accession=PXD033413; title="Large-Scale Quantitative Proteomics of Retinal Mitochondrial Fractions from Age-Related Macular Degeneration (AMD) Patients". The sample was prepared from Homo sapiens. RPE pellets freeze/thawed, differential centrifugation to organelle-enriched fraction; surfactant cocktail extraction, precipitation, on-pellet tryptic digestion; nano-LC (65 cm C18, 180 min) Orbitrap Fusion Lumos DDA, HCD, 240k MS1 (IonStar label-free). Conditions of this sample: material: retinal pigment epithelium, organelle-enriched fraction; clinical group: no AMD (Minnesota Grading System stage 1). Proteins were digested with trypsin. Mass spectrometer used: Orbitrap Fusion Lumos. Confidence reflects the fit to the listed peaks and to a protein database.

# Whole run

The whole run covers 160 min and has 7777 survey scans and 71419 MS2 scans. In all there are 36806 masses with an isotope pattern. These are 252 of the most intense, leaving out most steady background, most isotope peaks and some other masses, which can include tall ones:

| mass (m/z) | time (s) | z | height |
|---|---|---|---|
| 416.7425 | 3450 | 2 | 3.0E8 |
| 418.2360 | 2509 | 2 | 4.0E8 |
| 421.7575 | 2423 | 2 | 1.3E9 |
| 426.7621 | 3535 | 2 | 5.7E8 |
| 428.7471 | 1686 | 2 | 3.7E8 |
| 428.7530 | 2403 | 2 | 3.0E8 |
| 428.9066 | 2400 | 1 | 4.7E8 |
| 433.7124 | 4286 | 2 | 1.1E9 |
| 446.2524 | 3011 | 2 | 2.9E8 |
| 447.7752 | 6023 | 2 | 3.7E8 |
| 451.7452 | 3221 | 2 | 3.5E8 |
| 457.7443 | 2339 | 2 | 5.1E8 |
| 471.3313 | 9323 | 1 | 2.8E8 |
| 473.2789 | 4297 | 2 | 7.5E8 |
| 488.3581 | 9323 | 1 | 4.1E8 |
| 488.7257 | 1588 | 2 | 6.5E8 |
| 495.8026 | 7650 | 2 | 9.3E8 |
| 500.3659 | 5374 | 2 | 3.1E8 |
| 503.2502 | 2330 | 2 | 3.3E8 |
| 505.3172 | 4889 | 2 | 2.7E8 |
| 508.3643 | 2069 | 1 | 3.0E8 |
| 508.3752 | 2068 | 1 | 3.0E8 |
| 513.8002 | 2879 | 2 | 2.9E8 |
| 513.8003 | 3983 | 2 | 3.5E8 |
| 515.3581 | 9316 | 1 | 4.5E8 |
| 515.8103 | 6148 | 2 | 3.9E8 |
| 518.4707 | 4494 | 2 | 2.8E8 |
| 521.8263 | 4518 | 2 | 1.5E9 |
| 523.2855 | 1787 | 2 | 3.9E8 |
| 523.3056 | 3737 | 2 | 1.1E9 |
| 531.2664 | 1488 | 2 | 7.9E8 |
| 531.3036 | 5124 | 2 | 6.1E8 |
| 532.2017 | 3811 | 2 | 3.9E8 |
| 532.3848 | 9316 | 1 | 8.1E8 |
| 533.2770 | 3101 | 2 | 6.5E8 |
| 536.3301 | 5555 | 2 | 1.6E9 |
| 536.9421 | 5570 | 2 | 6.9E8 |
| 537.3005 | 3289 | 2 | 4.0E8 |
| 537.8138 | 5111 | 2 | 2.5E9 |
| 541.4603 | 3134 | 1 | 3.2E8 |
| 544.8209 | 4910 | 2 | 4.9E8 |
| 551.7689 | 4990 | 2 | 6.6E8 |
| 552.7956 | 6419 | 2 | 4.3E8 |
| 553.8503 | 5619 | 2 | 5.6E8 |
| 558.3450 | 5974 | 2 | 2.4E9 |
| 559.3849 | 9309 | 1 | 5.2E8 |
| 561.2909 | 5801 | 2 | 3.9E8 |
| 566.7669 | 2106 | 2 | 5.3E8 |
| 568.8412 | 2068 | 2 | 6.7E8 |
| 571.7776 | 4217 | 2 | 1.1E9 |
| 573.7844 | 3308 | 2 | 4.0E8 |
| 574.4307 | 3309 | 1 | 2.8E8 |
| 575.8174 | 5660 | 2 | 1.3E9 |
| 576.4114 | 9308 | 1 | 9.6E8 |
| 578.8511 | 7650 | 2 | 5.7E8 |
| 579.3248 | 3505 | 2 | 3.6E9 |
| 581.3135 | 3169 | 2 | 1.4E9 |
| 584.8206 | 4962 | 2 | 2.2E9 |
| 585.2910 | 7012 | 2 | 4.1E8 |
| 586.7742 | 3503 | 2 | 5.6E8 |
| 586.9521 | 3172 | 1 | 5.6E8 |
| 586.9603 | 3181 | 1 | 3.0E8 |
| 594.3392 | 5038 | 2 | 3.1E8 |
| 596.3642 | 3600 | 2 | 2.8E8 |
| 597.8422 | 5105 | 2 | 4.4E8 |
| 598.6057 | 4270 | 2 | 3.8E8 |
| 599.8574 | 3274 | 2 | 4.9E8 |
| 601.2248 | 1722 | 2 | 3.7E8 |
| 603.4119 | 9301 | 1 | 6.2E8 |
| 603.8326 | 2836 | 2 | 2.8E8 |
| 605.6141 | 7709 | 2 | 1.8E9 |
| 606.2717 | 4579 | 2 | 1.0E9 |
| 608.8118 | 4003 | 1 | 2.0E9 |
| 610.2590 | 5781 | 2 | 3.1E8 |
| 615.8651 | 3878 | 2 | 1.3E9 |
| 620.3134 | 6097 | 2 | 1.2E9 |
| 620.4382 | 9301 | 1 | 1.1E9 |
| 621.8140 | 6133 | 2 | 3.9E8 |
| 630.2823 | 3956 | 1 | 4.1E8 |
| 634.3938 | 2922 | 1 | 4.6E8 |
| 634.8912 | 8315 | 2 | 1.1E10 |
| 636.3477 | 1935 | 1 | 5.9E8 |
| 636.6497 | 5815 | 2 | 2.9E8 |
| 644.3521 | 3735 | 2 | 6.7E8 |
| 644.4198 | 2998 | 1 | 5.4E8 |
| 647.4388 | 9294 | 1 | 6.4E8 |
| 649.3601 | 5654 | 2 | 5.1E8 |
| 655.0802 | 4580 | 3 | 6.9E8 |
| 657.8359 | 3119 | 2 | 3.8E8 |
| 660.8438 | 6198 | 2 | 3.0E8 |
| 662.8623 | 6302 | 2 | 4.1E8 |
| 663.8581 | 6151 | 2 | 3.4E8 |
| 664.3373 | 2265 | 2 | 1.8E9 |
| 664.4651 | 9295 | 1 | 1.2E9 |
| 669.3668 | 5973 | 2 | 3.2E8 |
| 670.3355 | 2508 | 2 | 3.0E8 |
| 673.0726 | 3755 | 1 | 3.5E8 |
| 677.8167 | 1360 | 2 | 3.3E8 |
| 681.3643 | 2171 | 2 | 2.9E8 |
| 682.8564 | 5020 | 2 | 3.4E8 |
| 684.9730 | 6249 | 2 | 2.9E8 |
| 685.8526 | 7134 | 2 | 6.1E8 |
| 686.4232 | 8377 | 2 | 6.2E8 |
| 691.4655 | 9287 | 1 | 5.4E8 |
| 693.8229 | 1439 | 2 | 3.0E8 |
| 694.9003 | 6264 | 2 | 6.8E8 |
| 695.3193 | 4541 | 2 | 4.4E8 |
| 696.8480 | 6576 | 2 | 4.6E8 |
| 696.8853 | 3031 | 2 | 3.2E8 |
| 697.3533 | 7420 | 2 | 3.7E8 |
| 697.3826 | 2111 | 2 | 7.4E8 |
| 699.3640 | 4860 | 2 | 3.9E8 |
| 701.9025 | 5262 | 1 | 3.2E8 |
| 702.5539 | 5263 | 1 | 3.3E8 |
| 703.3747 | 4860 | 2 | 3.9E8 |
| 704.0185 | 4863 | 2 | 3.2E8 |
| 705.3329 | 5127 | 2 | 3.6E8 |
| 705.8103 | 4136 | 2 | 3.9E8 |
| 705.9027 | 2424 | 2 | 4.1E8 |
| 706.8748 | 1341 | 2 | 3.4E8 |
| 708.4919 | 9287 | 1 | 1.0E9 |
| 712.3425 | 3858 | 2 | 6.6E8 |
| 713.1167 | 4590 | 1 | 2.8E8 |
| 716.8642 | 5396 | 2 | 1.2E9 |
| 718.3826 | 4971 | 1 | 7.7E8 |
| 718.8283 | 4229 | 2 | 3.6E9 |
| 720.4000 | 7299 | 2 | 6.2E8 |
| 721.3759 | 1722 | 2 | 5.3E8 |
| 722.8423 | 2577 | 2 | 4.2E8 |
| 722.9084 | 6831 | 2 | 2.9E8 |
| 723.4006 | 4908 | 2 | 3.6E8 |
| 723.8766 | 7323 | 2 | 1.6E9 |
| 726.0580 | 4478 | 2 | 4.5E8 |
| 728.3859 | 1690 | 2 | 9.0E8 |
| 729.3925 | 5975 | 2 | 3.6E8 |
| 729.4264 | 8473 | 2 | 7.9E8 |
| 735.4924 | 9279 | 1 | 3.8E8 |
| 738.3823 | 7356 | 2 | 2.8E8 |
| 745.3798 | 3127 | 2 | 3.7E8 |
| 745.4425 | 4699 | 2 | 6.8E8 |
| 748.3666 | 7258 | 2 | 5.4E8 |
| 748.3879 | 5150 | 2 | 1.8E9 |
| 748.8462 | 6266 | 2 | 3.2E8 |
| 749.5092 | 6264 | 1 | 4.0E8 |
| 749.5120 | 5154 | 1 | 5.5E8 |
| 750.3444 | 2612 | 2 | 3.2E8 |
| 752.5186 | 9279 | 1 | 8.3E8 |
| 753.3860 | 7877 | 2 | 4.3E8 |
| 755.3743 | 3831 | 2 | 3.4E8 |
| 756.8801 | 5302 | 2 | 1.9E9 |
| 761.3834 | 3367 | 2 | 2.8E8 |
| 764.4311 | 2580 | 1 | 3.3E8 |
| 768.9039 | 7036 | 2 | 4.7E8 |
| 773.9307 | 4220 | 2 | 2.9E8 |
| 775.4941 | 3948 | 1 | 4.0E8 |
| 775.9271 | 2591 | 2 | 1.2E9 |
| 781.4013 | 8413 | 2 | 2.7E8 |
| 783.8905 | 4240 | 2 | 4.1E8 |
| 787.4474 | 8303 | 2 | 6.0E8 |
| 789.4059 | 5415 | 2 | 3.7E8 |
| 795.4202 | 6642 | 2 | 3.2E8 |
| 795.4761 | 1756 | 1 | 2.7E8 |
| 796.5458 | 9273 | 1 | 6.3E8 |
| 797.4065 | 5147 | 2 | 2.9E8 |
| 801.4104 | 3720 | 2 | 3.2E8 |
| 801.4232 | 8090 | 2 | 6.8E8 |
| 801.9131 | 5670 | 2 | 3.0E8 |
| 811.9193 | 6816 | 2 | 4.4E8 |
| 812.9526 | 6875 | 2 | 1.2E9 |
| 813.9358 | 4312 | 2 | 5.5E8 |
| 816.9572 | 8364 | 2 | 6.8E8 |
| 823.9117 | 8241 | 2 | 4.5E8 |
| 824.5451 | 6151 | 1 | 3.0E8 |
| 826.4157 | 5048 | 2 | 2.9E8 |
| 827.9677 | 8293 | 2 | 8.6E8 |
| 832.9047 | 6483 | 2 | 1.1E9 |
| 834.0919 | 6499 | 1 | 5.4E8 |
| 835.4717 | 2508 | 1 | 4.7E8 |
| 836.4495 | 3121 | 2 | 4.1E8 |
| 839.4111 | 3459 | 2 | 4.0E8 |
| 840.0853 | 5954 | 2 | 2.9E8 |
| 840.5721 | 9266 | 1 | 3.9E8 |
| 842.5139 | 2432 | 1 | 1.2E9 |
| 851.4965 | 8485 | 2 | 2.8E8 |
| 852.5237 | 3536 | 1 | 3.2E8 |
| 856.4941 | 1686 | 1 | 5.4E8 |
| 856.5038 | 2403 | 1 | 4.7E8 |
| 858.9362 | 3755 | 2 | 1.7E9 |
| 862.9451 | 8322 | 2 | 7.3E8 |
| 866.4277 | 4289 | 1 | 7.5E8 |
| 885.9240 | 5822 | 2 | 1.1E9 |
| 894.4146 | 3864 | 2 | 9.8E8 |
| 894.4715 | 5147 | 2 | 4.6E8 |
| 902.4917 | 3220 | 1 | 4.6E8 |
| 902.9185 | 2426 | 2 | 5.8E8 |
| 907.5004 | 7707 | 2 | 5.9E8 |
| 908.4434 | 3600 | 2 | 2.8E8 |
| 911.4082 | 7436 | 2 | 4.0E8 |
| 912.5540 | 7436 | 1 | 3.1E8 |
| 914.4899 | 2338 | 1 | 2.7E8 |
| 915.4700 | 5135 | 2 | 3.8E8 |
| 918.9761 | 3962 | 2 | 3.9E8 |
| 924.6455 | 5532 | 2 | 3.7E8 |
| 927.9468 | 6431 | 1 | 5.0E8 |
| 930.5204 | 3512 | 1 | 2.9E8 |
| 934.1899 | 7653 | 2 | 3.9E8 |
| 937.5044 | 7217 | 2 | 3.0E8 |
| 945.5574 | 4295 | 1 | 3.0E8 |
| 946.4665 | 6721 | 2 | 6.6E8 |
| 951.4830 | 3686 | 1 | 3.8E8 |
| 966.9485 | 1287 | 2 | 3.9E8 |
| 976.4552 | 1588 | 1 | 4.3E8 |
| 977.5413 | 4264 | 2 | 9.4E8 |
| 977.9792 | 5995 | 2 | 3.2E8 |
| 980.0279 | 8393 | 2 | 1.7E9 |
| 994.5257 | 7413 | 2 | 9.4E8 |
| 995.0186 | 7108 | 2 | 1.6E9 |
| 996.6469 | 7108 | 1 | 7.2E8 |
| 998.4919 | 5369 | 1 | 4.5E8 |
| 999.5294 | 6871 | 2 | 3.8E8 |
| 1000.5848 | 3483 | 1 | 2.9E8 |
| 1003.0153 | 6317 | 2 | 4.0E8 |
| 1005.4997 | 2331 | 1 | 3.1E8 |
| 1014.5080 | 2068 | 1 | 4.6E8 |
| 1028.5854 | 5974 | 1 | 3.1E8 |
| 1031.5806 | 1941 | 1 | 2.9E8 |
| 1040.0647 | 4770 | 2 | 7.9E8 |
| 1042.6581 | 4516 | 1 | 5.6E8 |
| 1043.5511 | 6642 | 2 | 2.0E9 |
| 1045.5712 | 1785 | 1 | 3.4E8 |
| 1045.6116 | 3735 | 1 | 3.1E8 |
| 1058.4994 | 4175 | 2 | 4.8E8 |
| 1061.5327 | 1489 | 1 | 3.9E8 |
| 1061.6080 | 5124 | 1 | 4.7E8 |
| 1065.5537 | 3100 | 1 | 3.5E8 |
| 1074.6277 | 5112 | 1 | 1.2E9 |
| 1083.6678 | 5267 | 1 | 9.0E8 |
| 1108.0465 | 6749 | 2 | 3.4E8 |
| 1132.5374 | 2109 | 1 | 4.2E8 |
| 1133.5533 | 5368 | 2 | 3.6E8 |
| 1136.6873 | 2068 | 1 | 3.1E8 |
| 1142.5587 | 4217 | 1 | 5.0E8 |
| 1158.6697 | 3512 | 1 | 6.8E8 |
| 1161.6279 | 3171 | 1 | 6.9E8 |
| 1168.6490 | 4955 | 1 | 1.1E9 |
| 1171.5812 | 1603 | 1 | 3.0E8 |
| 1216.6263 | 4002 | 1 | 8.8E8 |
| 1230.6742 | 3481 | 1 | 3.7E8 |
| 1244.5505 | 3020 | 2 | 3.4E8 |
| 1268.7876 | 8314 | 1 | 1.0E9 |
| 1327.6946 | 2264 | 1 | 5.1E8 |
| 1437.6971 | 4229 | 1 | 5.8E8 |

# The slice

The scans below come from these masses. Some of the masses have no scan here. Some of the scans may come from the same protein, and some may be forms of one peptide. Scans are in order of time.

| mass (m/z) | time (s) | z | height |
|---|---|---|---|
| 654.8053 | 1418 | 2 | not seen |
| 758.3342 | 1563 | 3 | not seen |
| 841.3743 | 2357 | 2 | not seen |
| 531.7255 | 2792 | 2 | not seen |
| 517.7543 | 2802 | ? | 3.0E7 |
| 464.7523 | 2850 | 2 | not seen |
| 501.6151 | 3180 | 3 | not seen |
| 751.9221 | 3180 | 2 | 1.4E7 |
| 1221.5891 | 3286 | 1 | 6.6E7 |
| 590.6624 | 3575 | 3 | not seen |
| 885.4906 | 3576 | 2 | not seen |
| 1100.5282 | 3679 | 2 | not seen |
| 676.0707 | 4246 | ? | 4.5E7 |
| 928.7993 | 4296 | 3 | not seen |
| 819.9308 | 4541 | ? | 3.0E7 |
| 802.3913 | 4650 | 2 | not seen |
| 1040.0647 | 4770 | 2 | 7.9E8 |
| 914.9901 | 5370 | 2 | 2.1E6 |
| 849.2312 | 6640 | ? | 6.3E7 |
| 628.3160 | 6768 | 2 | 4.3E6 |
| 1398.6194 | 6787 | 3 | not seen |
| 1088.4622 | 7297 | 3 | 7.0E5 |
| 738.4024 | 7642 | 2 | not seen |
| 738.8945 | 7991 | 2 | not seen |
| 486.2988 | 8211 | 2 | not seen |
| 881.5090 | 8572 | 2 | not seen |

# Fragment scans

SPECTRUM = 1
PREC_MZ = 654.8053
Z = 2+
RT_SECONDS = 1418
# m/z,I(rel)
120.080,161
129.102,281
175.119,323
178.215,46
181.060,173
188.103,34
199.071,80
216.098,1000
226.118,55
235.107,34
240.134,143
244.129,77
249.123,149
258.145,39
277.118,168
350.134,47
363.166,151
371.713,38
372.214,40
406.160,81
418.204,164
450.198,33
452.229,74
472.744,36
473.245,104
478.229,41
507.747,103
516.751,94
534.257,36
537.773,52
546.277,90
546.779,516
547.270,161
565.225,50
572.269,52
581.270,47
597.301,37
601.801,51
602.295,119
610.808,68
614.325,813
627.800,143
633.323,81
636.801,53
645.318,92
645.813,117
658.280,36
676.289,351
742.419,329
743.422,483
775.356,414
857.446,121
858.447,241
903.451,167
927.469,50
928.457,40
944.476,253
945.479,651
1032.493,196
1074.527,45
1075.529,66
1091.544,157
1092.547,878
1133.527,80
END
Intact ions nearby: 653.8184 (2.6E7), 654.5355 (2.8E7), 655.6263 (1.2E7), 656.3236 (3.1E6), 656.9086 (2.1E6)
Matched peaks: {"y7": 775.36, "y6": 676.29, "y1": 175.12, "y9": 1032.49, "b2": 277.12, "y8": 903.45, "y4": 418.20, "imm(F)": 120.08, "a2": 249.12, "y9-H2O++": 507.75, "y9++": 516.75, "b3": 406.16, "b5": 633.32, "y8++": 452.23, "y10-H2O++": 572.27, "y10++": 581.27, "y6-H2O": 658.28, "b4": 534.26}
Match: FEEKVEEGGER
Confidence: 99%
Not ruled out: none close
Looks chimeric with: SQFSDKPVQDR, charge 2, m/z 653.82; its peaks: b2 216.10, b3 363.17, b4 450.20, b5 565.23, y5 614.33, y6 742.42, y7 857.45, y8 944.48, y9 1091.54

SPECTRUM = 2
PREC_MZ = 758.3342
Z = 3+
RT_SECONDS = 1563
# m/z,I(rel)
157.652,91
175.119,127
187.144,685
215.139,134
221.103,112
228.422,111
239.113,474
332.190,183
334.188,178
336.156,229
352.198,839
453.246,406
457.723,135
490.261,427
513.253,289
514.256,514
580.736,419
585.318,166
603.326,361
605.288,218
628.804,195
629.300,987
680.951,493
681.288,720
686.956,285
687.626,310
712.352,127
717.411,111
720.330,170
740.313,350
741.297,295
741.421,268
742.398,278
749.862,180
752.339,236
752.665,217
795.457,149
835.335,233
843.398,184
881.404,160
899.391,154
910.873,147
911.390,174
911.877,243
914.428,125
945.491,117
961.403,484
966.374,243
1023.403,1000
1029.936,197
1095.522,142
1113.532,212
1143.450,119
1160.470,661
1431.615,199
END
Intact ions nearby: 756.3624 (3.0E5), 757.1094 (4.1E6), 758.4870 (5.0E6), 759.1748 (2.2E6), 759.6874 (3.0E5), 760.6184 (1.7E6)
Matched peaks: {"y10": 1023.40, "b3": 352.20, "a2": 187.14, "y11": 1160.47, "y19++": 961.40, "internal HT": 239.11, "y5": 490.26, "y11++": 580.74, "b4": 453.25, "y20+++": 686.96, "y9": 966.37, "b18-H2O++": 911.88, "prec-H2O+++": 752.34, "y8": 835.34, "y6": 605.29, "prec-NH3+++": 752.67, "b11": 1113.53, "y20++": 1029.94, "b8": 843.40, "y3": 332.19, "b3-H2O": 334.19, "y7": 720.33, "y18++": 910.87, "b11-H2O": 1095.52, "b9++": 457.72, "b2": 215.14, "b7": 712.35, "b9": 914.43, "y11-NH3": 1143.45, "internal HT-H2O": 221.10}
Match: TLHTSTAMAAQHGMDDDGTGQK
Confidence: 99%
Not ruled out: none close

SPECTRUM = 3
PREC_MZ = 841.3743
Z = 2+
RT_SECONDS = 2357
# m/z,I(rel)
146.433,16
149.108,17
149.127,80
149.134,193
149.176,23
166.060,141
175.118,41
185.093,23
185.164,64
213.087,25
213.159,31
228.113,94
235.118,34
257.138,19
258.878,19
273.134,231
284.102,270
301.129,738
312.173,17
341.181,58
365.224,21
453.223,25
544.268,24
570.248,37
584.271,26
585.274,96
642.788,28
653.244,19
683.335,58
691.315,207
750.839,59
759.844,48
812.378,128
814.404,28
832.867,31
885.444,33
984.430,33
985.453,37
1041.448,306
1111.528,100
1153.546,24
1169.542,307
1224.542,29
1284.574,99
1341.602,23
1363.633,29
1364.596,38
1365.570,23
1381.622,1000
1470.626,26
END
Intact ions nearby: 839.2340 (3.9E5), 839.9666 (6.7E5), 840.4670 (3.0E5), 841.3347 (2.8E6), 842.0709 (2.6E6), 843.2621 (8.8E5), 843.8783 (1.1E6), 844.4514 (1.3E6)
Matched peaks: {"y12": 1381.62, "b2": 301.13, "y10": 1169.54, "y9": 1041.45, "a2": 273.13, "y12++": 691.32, "y6": 812.38, "y11": 1284.57, "y10++": 585.27, "y13-H2O++": 750.84, "internal PDK": 341.18, "y5": 683.34, "y13++": 759.84, "y1": 175.12, "y12-NH3": 1364.60, "internal PDKGGD": 570.25, "internal HP": 235.12, "y8": 984.43, "prec-NH3++": 832.87, "y11++": 642.79, "y4": 584.27, "internal PD": 213.09, "y3": 453.22, "internal PD-CO": 185.09}
Match: YHPDKGGDEVMFMR
Confidence: 99%
Not ruled out: none close

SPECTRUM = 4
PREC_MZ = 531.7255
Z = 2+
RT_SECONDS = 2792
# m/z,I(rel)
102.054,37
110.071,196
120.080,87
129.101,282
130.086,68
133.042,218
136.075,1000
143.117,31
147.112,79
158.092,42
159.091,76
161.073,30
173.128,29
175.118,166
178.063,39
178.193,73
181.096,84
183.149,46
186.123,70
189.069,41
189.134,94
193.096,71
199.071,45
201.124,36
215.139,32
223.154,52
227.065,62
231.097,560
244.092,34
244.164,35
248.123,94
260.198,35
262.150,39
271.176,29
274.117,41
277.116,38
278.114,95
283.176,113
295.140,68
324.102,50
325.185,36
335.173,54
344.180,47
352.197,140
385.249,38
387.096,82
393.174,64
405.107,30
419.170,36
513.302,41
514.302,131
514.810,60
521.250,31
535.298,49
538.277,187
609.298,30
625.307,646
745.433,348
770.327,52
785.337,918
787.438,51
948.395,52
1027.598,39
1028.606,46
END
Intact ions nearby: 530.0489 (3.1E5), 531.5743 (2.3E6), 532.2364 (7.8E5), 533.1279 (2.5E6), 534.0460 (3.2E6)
Matched peaks: {"imm(Y)": 136.08, "y5": 785.34, "y4": 625.31, "imm(C(cam))": 133.04, "y3": 538.28, "y2": 352.20, "b3": 278.11, "y1": 189.13, "imm(W)": 159.09, "y5++": 393.17, "y2-NH3": 335.17, "y6": 948.40, "internal YC[+57.0215]": 324.10, "internal SW": 274.12, "y3-NH3": 521.25}
Match: GGYC[+57.0215]SWYR[+14.0157]
Confidence: 55%
Not ruled out: none close

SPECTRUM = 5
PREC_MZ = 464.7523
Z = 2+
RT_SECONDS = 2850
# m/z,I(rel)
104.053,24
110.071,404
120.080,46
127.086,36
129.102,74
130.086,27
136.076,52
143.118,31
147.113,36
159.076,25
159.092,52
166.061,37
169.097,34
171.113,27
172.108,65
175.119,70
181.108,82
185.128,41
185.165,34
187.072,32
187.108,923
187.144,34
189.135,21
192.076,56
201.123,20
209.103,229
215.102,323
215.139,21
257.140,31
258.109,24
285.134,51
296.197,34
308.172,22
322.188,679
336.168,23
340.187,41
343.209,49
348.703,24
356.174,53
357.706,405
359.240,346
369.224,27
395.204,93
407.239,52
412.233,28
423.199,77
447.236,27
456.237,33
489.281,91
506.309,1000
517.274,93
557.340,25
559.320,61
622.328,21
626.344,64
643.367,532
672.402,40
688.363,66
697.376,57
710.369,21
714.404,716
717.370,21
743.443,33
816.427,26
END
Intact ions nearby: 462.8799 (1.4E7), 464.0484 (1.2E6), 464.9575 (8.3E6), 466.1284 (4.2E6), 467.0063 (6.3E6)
Matched peaks: {"y4": 506.31, "a2": 187.11, "y6": 714.40, "y5++": 322.19, "y5": 643.37, "y6++": 357.71, "imm(H)": 110.07, "y3": 359.24, "b2": 215.10, "internal AH": 209.10, "a4": 395.20, "y4-NH3": 489.28, "internal AH-CO": 181.11, "b4": 423.20, "y1-NH3": 172.11, "y5-NH3": 626.34, "y6-NH3": 697.38, "internal AHF": 356.17, "y7++": 407.24, "internal HF": 285.13, "imm(F)": 120.08, "prec-NH3++": 456.24, "internal VA-CO": 143.12, "internal HF-CO": 257.14, "internal VA": 171.11, "internal VAH": 308.17, "y1": 189.14}
Match: DVAHFGIR[+14.0157]
Confidence: 90%
Not ruled out: none close

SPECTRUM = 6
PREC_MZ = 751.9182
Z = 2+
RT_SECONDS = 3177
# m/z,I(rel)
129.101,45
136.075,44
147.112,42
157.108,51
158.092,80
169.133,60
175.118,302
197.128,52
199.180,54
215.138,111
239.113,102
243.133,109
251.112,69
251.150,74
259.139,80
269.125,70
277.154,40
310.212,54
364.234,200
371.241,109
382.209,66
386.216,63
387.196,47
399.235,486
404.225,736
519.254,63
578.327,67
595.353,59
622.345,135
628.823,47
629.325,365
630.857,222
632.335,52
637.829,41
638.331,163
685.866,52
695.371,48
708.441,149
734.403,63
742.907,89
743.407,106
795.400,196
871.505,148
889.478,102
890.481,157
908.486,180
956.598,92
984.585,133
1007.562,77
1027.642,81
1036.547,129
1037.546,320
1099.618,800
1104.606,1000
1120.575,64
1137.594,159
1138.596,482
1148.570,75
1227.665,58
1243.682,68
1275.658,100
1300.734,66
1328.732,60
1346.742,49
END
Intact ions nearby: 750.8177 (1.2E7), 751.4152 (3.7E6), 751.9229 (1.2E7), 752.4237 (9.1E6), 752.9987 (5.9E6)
Matched peaks: {"y9": 1104.61, "b9": 1099.62, "y3": 404.23, "b3": 399.24, "y1": 175.12, "y10++": 630.86, "y6": 795.40, "y7": 908.49, "y7-H2O": 890.48, "b6": 708.44, "b7": 871.51, "y10-NH3++": 622.35, "b8": 984.59, "a2": 215.14, "a3": 371.24, "b2": 243.13, "prec-NH3++": 743.41, "a8": 956.60, "prec-H2O++": 742.91, "y1-NH3": 158.09, "y2-NH3": 259.14, "y8": 1007.56, "y10-NH3": 1243.68, "b5-NH3": 578.33, "a11": 1300.73, "b3-NH3": 382.21, "y3-H2O": 386.22, "y4": 519.25, "internal PV-CO": 169.13, "b11": 1328.73, "b5": 595.35, "b10": 1227.67, "internal PVI": 310.21, "internal PV": 197.13, "y5": 632.34, "y1-H2O": 157.11, "y11++": 695.37, "y3-NH3": 387.20, "imm(Y)": 136.08, "internal IY": 277.15}
Match: LERPVIYIDQTR
Confidence: 99%
Not ruled out: none close

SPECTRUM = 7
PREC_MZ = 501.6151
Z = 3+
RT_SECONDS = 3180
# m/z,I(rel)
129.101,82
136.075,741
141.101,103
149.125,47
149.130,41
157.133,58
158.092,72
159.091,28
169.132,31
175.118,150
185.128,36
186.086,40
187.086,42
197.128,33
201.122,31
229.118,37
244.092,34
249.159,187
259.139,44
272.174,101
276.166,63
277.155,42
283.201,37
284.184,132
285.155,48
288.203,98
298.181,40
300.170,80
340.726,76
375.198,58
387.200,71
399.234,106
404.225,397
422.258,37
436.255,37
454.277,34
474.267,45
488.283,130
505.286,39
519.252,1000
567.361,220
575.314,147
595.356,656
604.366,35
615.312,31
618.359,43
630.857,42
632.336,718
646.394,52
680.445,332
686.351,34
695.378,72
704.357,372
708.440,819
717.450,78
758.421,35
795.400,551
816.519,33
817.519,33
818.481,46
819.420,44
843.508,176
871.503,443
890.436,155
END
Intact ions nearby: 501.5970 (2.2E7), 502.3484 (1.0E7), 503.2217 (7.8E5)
The same neutral mass as scan 6, at another charge and at about the same time. Recurring here: scan 6's b7, y1, y3, y4, y5, y6, y10++ and y11++.
Matched peaks: {"y4": 519.25, "b6": 708.44, "imm(Y)": 136.08, "y5": 632.34, "b5": 595.36, "y6": 795.40, "b7": 871.50, "y3": 404.23, "a6": 680.45, "a5": 567.36, "internal IY-CO": 249.16, "a7": 843.51, "y1": 175.12, "b3": 399.23, "y11++": 695.38, "y1-NH3": 158.09, "y3-NH3": 387.20, "y2": 276.17, "y2-NH3": 259.14, "y10++": 630.86, "internal IY": 277.16, "b5++": 298.18, "b7++": 436.26, "internal ID": 229.12, "internal DQ": 244.09, "internal PV": 197.13, "y5-NH3": 615.31, "internal ID-CO": 201.12, "internal PV-CO": 169.13}
Match: LERPVIYIDQTR
Confidence: 99%
Not ruled out: none close

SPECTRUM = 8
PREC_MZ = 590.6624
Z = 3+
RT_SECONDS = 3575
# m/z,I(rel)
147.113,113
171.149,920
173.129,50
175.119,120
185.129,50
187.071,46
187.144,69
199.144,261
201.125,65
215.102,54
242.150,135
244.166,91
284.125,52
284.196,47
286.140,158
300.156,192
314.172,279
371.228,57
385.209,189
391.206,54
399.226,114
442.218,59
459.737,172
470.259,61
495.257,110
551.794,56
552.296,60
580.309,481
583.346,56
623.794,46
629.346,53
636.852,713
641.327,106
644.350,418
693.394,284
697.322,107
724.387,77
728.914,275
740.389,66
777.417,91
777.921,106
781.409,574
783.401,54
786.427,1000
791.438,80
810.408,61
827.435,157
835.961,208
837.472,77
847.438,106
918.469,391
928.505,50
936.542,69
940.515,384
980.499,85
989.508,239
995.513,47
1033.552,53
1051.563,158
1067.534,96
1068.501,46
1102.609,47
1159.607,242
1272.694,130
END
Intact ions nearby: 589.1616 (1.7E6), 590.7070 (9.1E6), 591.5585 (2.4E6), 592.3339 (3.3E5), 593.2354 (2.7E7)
Matched peaks: {"y15++": 786.43, "a2": 171.15, "y12++": 636.85, "y7": 781.41, "y11++": 580.31, "y6": 644.35, "y8": 918.47, "y13++": 693.39, "b3": 314.17, "y14++": 728.91, "b2": 199.14, "y11": 1159.61, "y9": 989.51, "y16++": 835.96, "internal DAI": 300.16, "b4": 385.21, "y8++": 459.74, "internal VDA": 286.14, "internal QL": 242.15, "y12": 1272.69, "y1": 175.12, "internal VDAI": 399.23, "y9++": 495.26, "y15-H2O++ M+1": 777.92, "y15-H2O++": 777.42, "y10++ M+1": 552.30, "y10++": 551.79, "y7++": 391.21, "internal VD": 215.10, "internal AI": 185.13, "internal ILG": 284.20, "internal DA": 187.07}
Match: VVDAILGLAHHGNGQLR
Confidence: 99%
Not ruled out: none close

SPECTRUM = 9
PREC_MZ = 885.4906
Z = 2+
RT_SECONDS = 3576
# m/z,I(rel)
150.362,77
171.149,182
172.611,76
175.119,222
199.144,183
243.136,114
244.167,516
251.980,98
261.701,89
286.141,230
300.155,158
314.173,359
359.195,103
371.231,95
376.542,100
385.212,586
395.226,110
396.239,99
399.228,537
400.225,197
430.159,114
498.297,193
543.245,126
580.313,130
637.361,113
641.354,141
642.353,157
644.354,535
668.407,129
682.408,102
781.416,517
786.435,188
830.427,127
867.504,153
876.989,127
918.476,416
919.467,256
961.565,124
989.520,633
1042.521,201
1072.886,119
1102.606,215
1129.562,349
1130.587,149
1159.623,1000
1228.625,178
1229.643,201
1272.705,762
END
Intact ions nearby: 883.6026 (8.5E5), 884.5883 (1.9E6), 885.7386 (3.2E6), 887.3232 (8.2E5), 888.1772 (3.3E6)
Same neutral mass as scan 8, at another charge and at about the same time. Recurring here: that scan's y6, y7, y8, y9, y11, y11++, y12 and y15++.
Matched peaks: {"y11": 1159.62, "y12": 1272.71, "y9": 989.52, "b4": 385.21, "internal VDAI": 399.23, "y6": 644.35, "y7": 781.42, "y8": 918.48, "b3": 314.17, "internal VDA": 286.14, "y1": 175.12, "y10": 1102.61, "b5": 498.30, "y15++": 786.44, "b2": 199.14, "a2": 171.15, "y11++": 580.31, "b7": 668.41, "prec-NH3++": 876.99}
Match: VVDAILGLAHHGNGQLR
Confidence: 99%
Not ruled out: none close
Looks chimeric with: DGGEALVSPDGTVTEAPR, charge 2, m/z 885.93; its peaks: b5 430.16, b6 543.25, y10 1042.52, y11 1129.56, y12 1228.63

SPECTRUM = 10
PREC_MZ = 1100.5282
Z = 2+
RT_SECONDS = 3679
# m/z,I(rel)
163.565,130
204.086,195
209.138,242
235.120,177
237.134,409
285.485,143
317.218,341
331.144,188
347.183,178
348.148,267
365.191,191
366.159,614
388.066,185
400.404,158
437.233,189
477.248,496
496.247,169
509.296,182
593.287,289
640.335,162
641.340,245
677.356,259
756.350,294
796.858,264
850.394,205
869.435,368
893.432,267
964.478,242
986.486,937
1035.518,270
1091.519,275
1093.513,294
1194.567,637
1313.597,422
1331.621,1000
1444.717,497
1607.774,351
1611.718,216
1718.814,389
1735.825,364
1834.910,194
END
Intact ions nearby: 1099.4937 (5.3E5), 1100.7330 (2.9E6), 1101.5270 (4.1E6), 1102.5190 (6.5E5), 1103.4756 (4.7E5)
Matched peaks: {"y12": 1331.62, "y17++": 986.49, "y11": 1194.57, "b3": 366.16, "y13": 1444.72, "y4": 477.25, "y12-H2O": 1313.60, "internal HV": 237.13, "y15-NH3": 1718.81, "b7": 869.44, "y15": 1735.83, "y14": 1607.77, "y3": 317.22, "y10": 1093.51, "b6": 756.35, "b5": 593.29, "prec-H2O++": 1091.52, "y8": 893.43, "b3-H2O": 348.15, "b14-H2O++": 796.86, "y6": 677.36, "y9": 964.48, "internal HV-CO": 209.14, "y16": 1834.91, "internal HVQ": 365.19, "internal LC[+57.0215]G": 331.14, "internal PH": 235.12}
Match: MPHVQYIHTEASESLC[+57.0215]GLK
Confidence: 99%
Not ruled out: none close

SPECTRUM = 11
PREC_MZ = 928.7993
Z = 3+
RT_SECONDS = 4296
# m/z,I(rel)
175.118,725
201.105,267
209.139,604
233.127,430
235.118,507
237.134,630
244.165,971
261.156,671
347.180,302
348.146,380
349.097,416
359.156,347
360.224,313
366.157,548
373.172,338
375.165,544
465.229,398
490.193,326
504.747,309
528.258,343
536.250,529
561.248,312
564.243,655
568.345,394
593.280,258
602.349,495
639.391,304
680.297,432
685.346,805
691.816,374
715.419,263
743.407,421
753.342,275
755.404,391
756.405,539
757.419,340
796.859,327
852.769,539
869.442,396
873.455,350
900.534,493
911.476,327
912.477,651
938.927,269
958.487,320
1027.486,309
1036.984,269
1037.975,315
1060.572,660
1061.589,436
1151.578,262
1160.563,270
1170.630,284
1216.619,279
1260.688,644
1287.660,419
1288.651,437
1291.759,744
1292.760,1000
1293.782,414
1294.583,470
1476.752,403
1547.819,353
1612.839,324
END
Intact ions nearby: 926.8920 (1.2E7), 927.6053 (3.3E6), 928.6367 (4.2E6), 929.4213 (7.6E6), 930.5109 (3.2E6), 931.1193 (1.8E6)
Matched peaks: {"y2": 261.16, "y9": 1060.57, "y11": 1260.69, "b3": 366.16, "y5": 602.35, "y8": 900.53, "y13": 1476.75, "b4": 465.23, "b7": 869.44, "b3-H2O": 348.15, "y14": 1547.82, "internal HVQY": 528.26, "b14-H2O++": 796.86, "internal ESLC[+57.0215]": 490.19, "y3": 360.22, "b18++": 1027.49, "b13-H2O++": 753.34, "a2": 201.11, "y20-NH3++": 1151.58, "b5": 593.28}
Match: MPHVQYIHTEASESLC[+57.0215]GLKLEVNK via the M+1 peak
Confidence: 99%
Not ruled out: none close

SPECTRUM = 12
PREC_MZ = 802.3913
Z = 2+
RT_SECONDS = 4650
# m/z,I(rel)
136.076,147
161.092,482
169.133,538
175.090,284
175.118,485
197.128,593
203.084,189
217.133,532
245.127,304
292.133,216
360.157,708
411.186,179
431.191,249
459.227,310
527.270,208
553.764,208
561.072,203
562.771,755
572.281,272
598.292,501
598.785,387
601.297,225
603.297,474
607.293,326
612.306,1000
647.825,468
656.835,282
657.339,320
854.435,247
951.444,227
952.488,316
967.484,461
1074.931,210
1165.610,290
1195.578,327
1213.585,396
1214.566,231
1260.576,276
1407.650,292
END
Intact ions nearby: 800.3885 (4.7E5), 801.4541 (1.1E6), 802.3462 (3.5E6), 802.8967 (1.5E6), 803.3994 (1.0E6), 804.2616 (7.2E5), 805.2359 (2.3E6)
Matched peaks: {"b12-H2O++": 612.31, "internal PFD": 360.16, "b2": 197.13, "a2": 169.13, "y2": 161.09, "b13-H2O++": 647.83, "b13++ M+1": 657.34, "b9": 952.49, "b4": 459.23, "y14": 1407.65, "b13++": 656.84, "y13": 1260.58, "internal PFDA": 431.19, "b6": 601.30, "y3": 292.13, "b10++": 527.27}
Match: VPFDAATLHTSTAMAA
Confidence: 99%
Not ruled out: none close

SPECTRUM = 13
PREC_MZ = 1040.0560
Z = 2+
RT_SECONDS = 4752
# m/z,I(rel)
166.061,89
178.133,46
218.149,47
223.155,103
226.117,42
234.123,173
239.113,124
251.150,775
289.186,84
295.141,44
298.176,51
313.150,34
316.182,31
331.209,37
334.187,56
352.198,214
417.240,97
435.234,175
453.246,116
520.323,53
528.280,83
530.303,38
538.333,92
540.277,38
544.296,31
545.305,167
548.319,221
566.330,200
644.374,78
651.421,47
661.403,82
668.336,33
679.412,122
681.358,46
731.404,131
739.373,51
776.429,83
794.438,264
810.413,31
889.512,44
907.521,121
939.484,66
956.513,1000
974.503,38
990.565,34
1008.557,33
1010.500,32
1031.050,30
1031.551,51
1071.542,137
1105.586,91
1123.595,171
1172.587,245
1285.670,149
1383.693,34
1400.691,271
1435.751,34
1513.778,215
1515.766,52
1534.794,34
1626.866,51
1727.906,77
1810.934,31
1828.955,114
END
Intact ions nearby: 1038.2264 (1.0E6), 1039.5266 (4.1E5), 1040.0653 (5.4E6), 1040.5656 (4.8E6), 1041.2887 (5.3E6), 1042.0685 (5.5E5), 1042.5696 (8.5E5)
Matched peaks: {"y9": 956.51, "b2": 251.15, "y13": 1400.69, "b7": 794.44, "y11": 1172.59, "b5-H2O": 548.32, "y14": 1513.78, "b3": 352.20, "b5": 566.33, "b4-H2O": 435.23, "b10": 1123.60, "y5": 545.31, "y12": 1285.67, "y10": 1071.54, "y7": 731.40, "internal HT": 239.11, "b6": 679.41, "b8": 907.52, "b4": 453.25, "y17": 1828.96, "a2": 223.16, "y4": 417.24, "a5": 538.33, "b10-H2O": 1105.59, "y3": 289.19, "y5-NH3": 528.28, "b7-H2O": 776.43, "b6-H2O": 661.40, "y6": 644.37, "y16": 1727.91, "y9-NH3": 939.48, "b3-H2O": 334.19, "y15": 1626.87, "prec-NH3++": 1031.55, "a6": 651.42, "y2": 218.15, "b8-H2O": 889.51, "internal PQS-H2O": 295.14, "internal PQ": 226.12, "internal PQSVQ": 540.28, "y18-H2O++": 974.50, "b9-H2O": 990.57, "internal PQS": 313.15, "b14": 1534.79, "b13": 1435.75, "internal PQSVQQ": 668.34, "b9": 1008.56, "y17-H2O": 1810.93, "prec-H2O++": 1031.05}
Match: LHTTLLDITDPQSVQQAAK
Confidence: 99%
Not ruled out: none close

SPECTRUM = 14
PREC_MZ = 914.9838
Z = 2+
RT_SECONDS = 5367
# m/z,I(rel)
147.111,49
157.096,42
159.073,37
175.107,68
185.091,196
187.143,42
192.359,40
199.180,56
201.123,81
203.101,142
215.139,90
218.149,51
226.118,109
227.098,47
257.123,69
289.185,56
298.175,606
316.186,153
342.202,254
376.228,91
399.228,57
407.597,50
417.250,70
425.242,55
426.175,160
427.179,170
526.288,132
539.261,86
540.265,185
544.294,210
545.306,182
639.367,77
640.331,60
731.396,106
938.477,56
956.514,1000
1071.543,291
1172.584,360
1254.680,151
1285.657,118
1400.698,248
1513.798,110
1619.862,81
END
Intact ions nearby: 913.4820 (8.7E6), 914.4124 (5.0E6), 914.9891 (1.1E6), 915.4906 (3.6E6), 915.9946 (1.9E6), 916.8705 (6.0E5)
Relative to scan 13, the neutral mass is about 250.14 Da lighter. Recurring here: scan 13's y5, y7, y9, y10, y11, y12, y13 and y14. Moved by the same mass: that scan's b4 to 203.10 (b2 here), b5 to 316.19 (b3 here), b7 to 544.29 (b5 here).
Matched peaks: {"y9": 956.51, "b3-H2O": 298.18, "y11": 1172.58, "y10": 1071.54, "internal LLD": 342.20, "y13": 1400.70, "b5": 544.29, "b2-H2O": 185.09, "y5": 545.31, "b3": 316.19, "b2": 203.10, "b5-H2O": 526.29, "y12": 1285.66, "y14": 1513.80, "internal PQ": 226.12, "y7": 731.40, "internal TL": 215.14, "y2-NH3": 201.12, "b6-H2O": 639.37, "y4": 417.25, "internal QQ": 257.12, "a2": 175.11, "y3": 289.19, "y2": 218.15, "y1": 147.11, "internal TL-CO": 187.14}
Match: TTLLDITDPQSVQQAAK
Confidence: 99%
Not ruled out: none close

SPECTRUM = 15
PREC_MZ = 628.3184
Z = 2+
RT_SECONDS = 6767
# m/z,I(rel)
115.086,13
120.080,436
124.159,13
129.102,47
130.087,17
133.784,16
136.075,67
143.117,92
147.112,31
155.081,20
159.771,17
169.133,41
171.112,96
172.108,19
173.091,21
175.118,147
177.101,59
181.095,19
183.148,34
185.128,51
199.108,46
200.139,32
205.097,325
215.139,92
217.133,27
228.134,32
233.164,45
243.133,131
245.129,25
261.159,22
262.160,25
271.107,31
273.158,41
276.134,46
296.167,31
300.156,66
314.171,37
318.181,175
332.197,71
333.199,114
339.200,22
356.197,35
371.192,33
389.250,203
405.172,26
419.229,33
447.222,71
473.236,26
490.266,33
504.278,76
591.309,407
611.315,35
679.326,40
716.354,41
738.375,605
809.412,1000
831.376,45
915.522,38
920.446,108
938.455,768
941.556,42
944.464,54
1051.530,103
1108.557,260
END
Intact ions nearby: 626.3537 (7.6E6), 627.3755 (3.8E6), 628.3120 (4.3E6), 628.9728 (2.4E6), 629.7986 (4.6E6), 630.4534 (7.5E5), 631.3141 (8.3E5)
Matched peaks: {"y7": 809.41, "y8": 938.46, "y6": 738.38, "imm(F)": 120.08, "y5": 591.31, "b2": 205.10, "y10": 1108.56, "y3": 389.25, "b3": 318.18, "internal LE": 243.13, "y8-H2O": 920.45, "y9": 1051.53, "internal GL": 171.11, "internal GL-CO": 143.12, "internal LE-CO": 215.14, "y4": 504.28, "b4": 447.22, "internal GLE": 300.16, "a2": 177.10, "internal LEA": 314.17, "internal GLEA": 371.19, "a4": 419.23, "y1-NH3": 172.11}
Match: FGLEAFSDSLR[+14.0157]
Confidence: 50%
Not ruled out: FGLEAFSD[+14.0157]SLR - 15%
The fragments leave the site open.

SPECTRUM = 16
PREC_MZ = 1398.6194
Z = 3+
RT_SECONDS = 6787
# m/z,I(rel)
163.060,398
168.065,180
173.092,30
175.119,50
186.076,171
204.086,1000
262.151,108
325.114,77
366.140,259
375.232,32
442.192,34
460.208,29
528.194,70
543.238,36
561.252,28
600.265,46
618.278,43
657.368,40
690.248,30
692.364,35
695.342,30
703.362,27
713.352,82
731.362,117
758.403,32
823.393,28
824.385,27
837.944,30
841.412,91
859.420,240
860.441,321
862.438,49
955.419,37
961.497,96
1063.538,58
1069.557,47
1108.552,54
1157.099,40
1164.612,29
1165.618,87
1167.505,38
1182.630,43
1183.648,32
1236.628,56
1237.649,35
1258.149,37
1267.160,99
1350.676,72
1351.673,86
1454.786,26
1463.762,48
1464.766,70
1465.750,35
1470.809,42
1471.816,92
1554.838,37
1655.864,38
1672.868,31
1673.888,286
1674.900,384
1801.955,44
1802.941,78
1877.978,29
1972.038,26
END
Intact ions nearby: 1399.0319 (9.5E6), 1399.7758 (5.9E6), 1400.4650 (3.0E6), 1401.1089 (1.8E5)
Matched peaks: nothing assigned
Match: not identified

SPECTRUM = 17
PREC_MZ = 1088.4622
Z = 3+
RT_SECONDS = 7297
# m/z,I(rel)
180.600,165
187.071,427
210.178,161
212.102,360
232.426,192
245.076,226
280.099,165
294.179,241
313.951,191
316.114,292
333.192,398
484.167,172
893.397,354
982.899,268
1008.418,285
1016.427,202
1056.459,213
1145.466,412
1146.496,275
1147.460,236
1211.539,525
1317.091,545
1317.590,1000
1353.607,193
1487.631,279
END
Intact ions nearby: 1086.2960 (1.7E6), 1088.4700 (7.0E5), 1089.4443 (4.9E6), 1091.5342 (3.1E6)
Matched peaks: {"y22++ M+1": 1317.59, "y22++": 1317.09, "y20++": 1211.54, "b2": 187.07, "y9": 1145.47, "y2": 333.19, "internal PN": 212.10, "y7": 893.40, "b3": 316.11, "y8": 1008.42, "internal ED": 245.08}
Match: GEEDEAPNPTLFTEMDTLQHDGDQMEWK
Confidence: 90%
Not ruled out: none close

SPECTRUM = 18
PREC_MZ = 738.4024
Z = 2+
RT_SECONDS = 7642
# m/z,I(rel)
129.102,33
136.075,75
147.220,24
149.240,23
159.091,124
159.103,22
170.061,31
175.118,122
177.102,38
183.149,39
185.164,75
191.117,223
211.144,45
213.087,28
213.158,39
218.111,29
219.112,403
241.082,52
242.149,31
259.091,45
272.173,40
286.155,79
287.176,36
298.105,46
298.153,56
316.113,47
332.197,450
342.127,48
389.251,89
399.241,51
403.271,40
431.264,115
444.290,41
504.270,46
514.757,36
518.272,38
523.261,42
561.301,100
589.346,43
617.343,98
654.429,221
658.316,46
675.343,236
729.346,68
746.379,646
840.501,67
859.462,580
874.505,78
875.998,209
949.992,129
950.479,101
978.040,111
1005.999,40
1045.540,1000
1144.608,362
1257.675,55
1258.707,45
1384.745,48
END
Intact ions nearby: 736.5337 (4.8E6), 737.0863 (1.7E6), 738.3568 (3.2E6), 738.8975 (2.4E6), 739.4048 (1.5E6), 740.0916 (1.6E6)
Matched peaks: {"y9": 1045.54, "y7": 746.38, "y8": 859.46, "b3": 332.20, "b2": 219.11, "y10": 1144.61, "y6": 675.34, "a2": 191.12, "imm(W)": 159.09, "y1": 175.12, "b4": 431.26, "y5": 561.30, "b5": 617.34, "y3": 389.25, "internal VW": 286.16, "internal IV-CO": 185.16, "y7-NH3": 729.35, "internal IVW": 399.24, "y4": 504.27, "y6-NH3": 658.32, "a5": 589.35, "a4": 403.27, "internal IV": 213.16, "y9-NH3++": 514.76}
Match: AFIVWLANGDTLR
Confidence: 99%
Not ruled out: none close
Looks chimeric with: EEGFPIRPHYFWPLLVGR, charge 3, m/z 738.39; its peaks: b2 259.09, b3 316.11, y4 444.29, y6 654.43, y11 1384.75

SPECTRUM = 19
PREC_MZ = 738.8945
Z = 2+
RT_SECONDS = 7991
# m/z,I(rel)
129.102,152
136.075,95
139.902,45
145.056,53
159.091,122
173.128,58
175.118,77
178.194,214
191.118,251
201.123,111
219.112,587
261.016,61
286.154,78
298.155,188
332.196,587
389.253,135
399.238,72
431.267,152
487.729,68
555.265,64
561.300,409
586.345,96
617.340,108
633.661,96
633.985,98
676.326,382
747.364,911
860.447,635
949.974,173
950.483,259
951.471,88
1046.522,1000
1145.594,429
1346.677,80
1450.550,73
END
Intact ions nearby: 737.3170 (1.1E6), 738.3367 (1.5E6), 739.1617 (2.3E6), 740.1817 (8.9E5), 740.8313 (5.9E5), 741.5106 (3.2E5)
Relative to scan 18, this peptide measures about 0.98 Da heavier. Shared peaks include scan 18's b2, b3, b4, b5, y1, y3 and y5. Shifted by that mass: that scan's y6 to 676.33, y7 to 747.36, y8 to 860.45, y9 to 1046.52, y10 to 1145.59.
Matched peaks: {"y9": 1046.52, "y7": 747.36, "y8": 860.45, "b3": 332.20, "b2": 219.11, "y10": 1145.59, "y5": 561.30, "y6": 676.33, "a2": 191.12, "b4": 431.27, "y3": 389.25, "imm(W)": 159.09, "b5": 617.34, "internal VW": 286.15, "y1": 175.12, "internal IVW": 399.24}
Match: AFIVWLAN[+0.9840]GDTLR
Confidence: 99%
Not ruled out: none close

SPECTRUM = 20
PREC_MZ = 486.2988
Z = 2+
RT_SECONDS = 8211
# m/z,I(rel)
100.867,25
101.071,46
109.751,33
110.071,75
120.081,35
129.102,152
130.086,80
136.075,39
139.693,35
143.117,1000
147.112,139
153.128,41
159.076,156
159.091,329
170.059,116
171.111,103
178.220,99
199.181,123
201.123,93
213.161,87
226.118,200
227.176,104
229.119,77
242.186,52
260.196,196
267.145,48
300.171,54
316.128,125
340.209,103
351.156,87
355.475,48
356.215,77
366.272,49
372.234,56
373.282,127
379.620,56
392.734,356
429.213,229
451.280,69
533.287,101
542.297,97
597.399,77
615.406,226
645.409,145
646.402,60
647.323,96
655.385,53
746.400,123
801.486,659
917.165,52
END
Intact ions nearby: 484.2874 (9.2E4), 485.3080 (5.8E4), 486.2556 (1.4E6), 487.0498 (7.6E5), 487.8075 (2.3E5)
Matched peaks: {"a2": 143.12, "y6": 801.49, "y6-NH3++": 392.73, "imm(W)": 159.09, "internal IWE": 429.21, "y5": 615.41, "y2": 260.20, "y1-H2O": 129.10, "y1": 147.11, "y3": 373.28, "internal WE": 316.13, "internal LL-CO": 199.18, "internal LL": 227.18, "b2": 171.11, "internal IWEL": 542.30, "y1-NH3": 130.09, "internal ELL": 356.22, "y5-H2O": 597.40, "internal IW": 300.17, "y2-H2O": 242.19}
Match: GIWELLLK
Confidence: 99%
Not ruled out: none close

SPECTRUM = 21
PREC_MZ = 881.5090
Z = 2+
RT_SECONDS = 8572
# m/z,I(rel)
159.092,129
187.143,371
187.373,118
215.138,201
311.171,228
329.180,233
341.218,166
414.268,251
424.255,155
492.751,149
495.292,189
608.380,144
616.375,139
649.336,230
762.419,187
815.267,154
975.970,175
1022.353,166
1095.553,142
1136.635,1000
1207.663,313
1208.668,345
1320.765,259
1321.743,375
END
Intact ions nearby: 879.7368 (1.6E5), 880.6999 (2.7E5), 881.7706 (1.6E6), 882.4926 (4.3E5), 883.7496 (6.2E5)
Matched peaks: {"y10": 1136.64, "a2": 187.14, "y11 M+1": 1208.67, "y11": 1207.66, "y12": 1320.77, "b4": 329.18, "internal PIYFGA": 649.34, "b4-H2O": 311.17, "b2": 215.14, "internal LGGI": 341.22, "b5-H2O": 424.26, "b7-H2O": 608.38, "y6": 616.38}
Match: TLGGILAPIYFGALIDK
Confidence: 90%
Not ruled out: none close

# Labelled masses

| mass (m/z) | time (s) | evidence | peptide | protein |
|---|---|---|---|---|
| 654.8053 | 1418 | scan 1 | FEEKVEEGGER | SLC4A5 |
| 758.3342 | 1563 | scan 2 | TLHTSTAMAAQHGMDDDGTGQK | GSN |
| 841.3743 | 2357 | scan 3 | YHPDKGGDEVMFMR | SEC63 |
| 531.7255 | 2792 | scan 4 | GGYC[+57.0215]SWYR[+14.0157] (uncertain) | TIMP3, if the peptide is right |
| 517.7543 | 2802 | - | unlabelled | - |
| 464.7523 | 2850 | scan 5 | DVAHFGIR[+14.0157] | RDH5 |
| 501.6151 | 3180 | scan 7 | LERPVIYIDQTR | MAOB |
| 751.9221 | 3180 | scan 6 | LERPVIYIDQTR | MAOB |
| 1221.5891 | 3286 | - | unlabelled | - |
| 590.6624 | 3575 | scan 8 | VVDAILGLAHHGNGQLR | CARS2 |
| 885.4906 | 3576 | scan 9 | VVDAILGLAHHGNGQLR | CARS2 |
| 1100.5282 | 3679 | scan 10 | MPHVQYIHTEASESLC[+57.0215]GLK | TIMP3 |
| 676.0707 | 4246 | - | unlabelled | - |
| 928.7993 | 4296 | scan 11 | MPHVQYIHTEASESLC[+57.0215]GLKLEVNK via the M+1 peak | TIMP3 |
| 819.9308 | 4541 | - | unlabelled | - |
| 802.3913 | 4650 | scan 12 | VPFDAATLHTSTAMAA | GSN |
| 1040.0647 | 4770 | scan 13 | LHTTLLDITDPQSVQQAAK | RDH5 |
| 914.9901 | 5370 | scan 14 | TTLLDITDPQSVQQAAK | RDH5 |
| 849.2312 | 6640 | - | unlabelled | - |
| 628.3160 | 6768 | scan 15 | FGLEAFSDSLR[+14.0157] (only a guess) | RDH5, if the peptide is right |
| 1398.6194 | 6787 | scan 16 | unlabelled | - |
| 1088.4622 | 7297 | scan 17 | GEEDEAPNPTLFTEMDTLQHDGDQMEWK | SLC4A5 |
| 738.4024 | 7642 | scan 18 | AFIVWLANGDTLR | TBL2 |
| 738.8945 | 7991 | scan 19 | AFIVWLAN[+0.9840]GDTLR | TBL2 |
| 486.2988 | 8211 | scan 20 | GIWELLLK | ABCA7 (or a close relative) |
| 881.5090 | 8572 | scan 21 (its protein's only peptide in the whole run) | TLGGILAPIYFGALIDK | SLCO1B3 (rests on one peptide) |

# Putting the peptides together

- Scans 1 and 17: 2 peptides of Electrogenic sodium bicarbonate cotransporter 4 (SLC4A5, Q9BY07). These scans cover residues 103-130 and 138-148 of its 1137 residues.
- Scans 2 and 12: 2 peptides of Gelsolin (GSN, P06396). These scans cover residues 420-447 of its 782 residues.
- Scans 5, 13 and 14: 3 peptides of Retinol dehydrogenase 5 (RDH5, Q92781). These scans cover residues 76-94 and 192-199 of its 318 residues. Scan 15 may belong here too.
- Scans 10 and 11: 2 peptides of Metalloproteinase inhibitor 3 (TIMP3, P35625). These scans cover residues 76-99 of its 211 residues. Scan 4 may belong here too.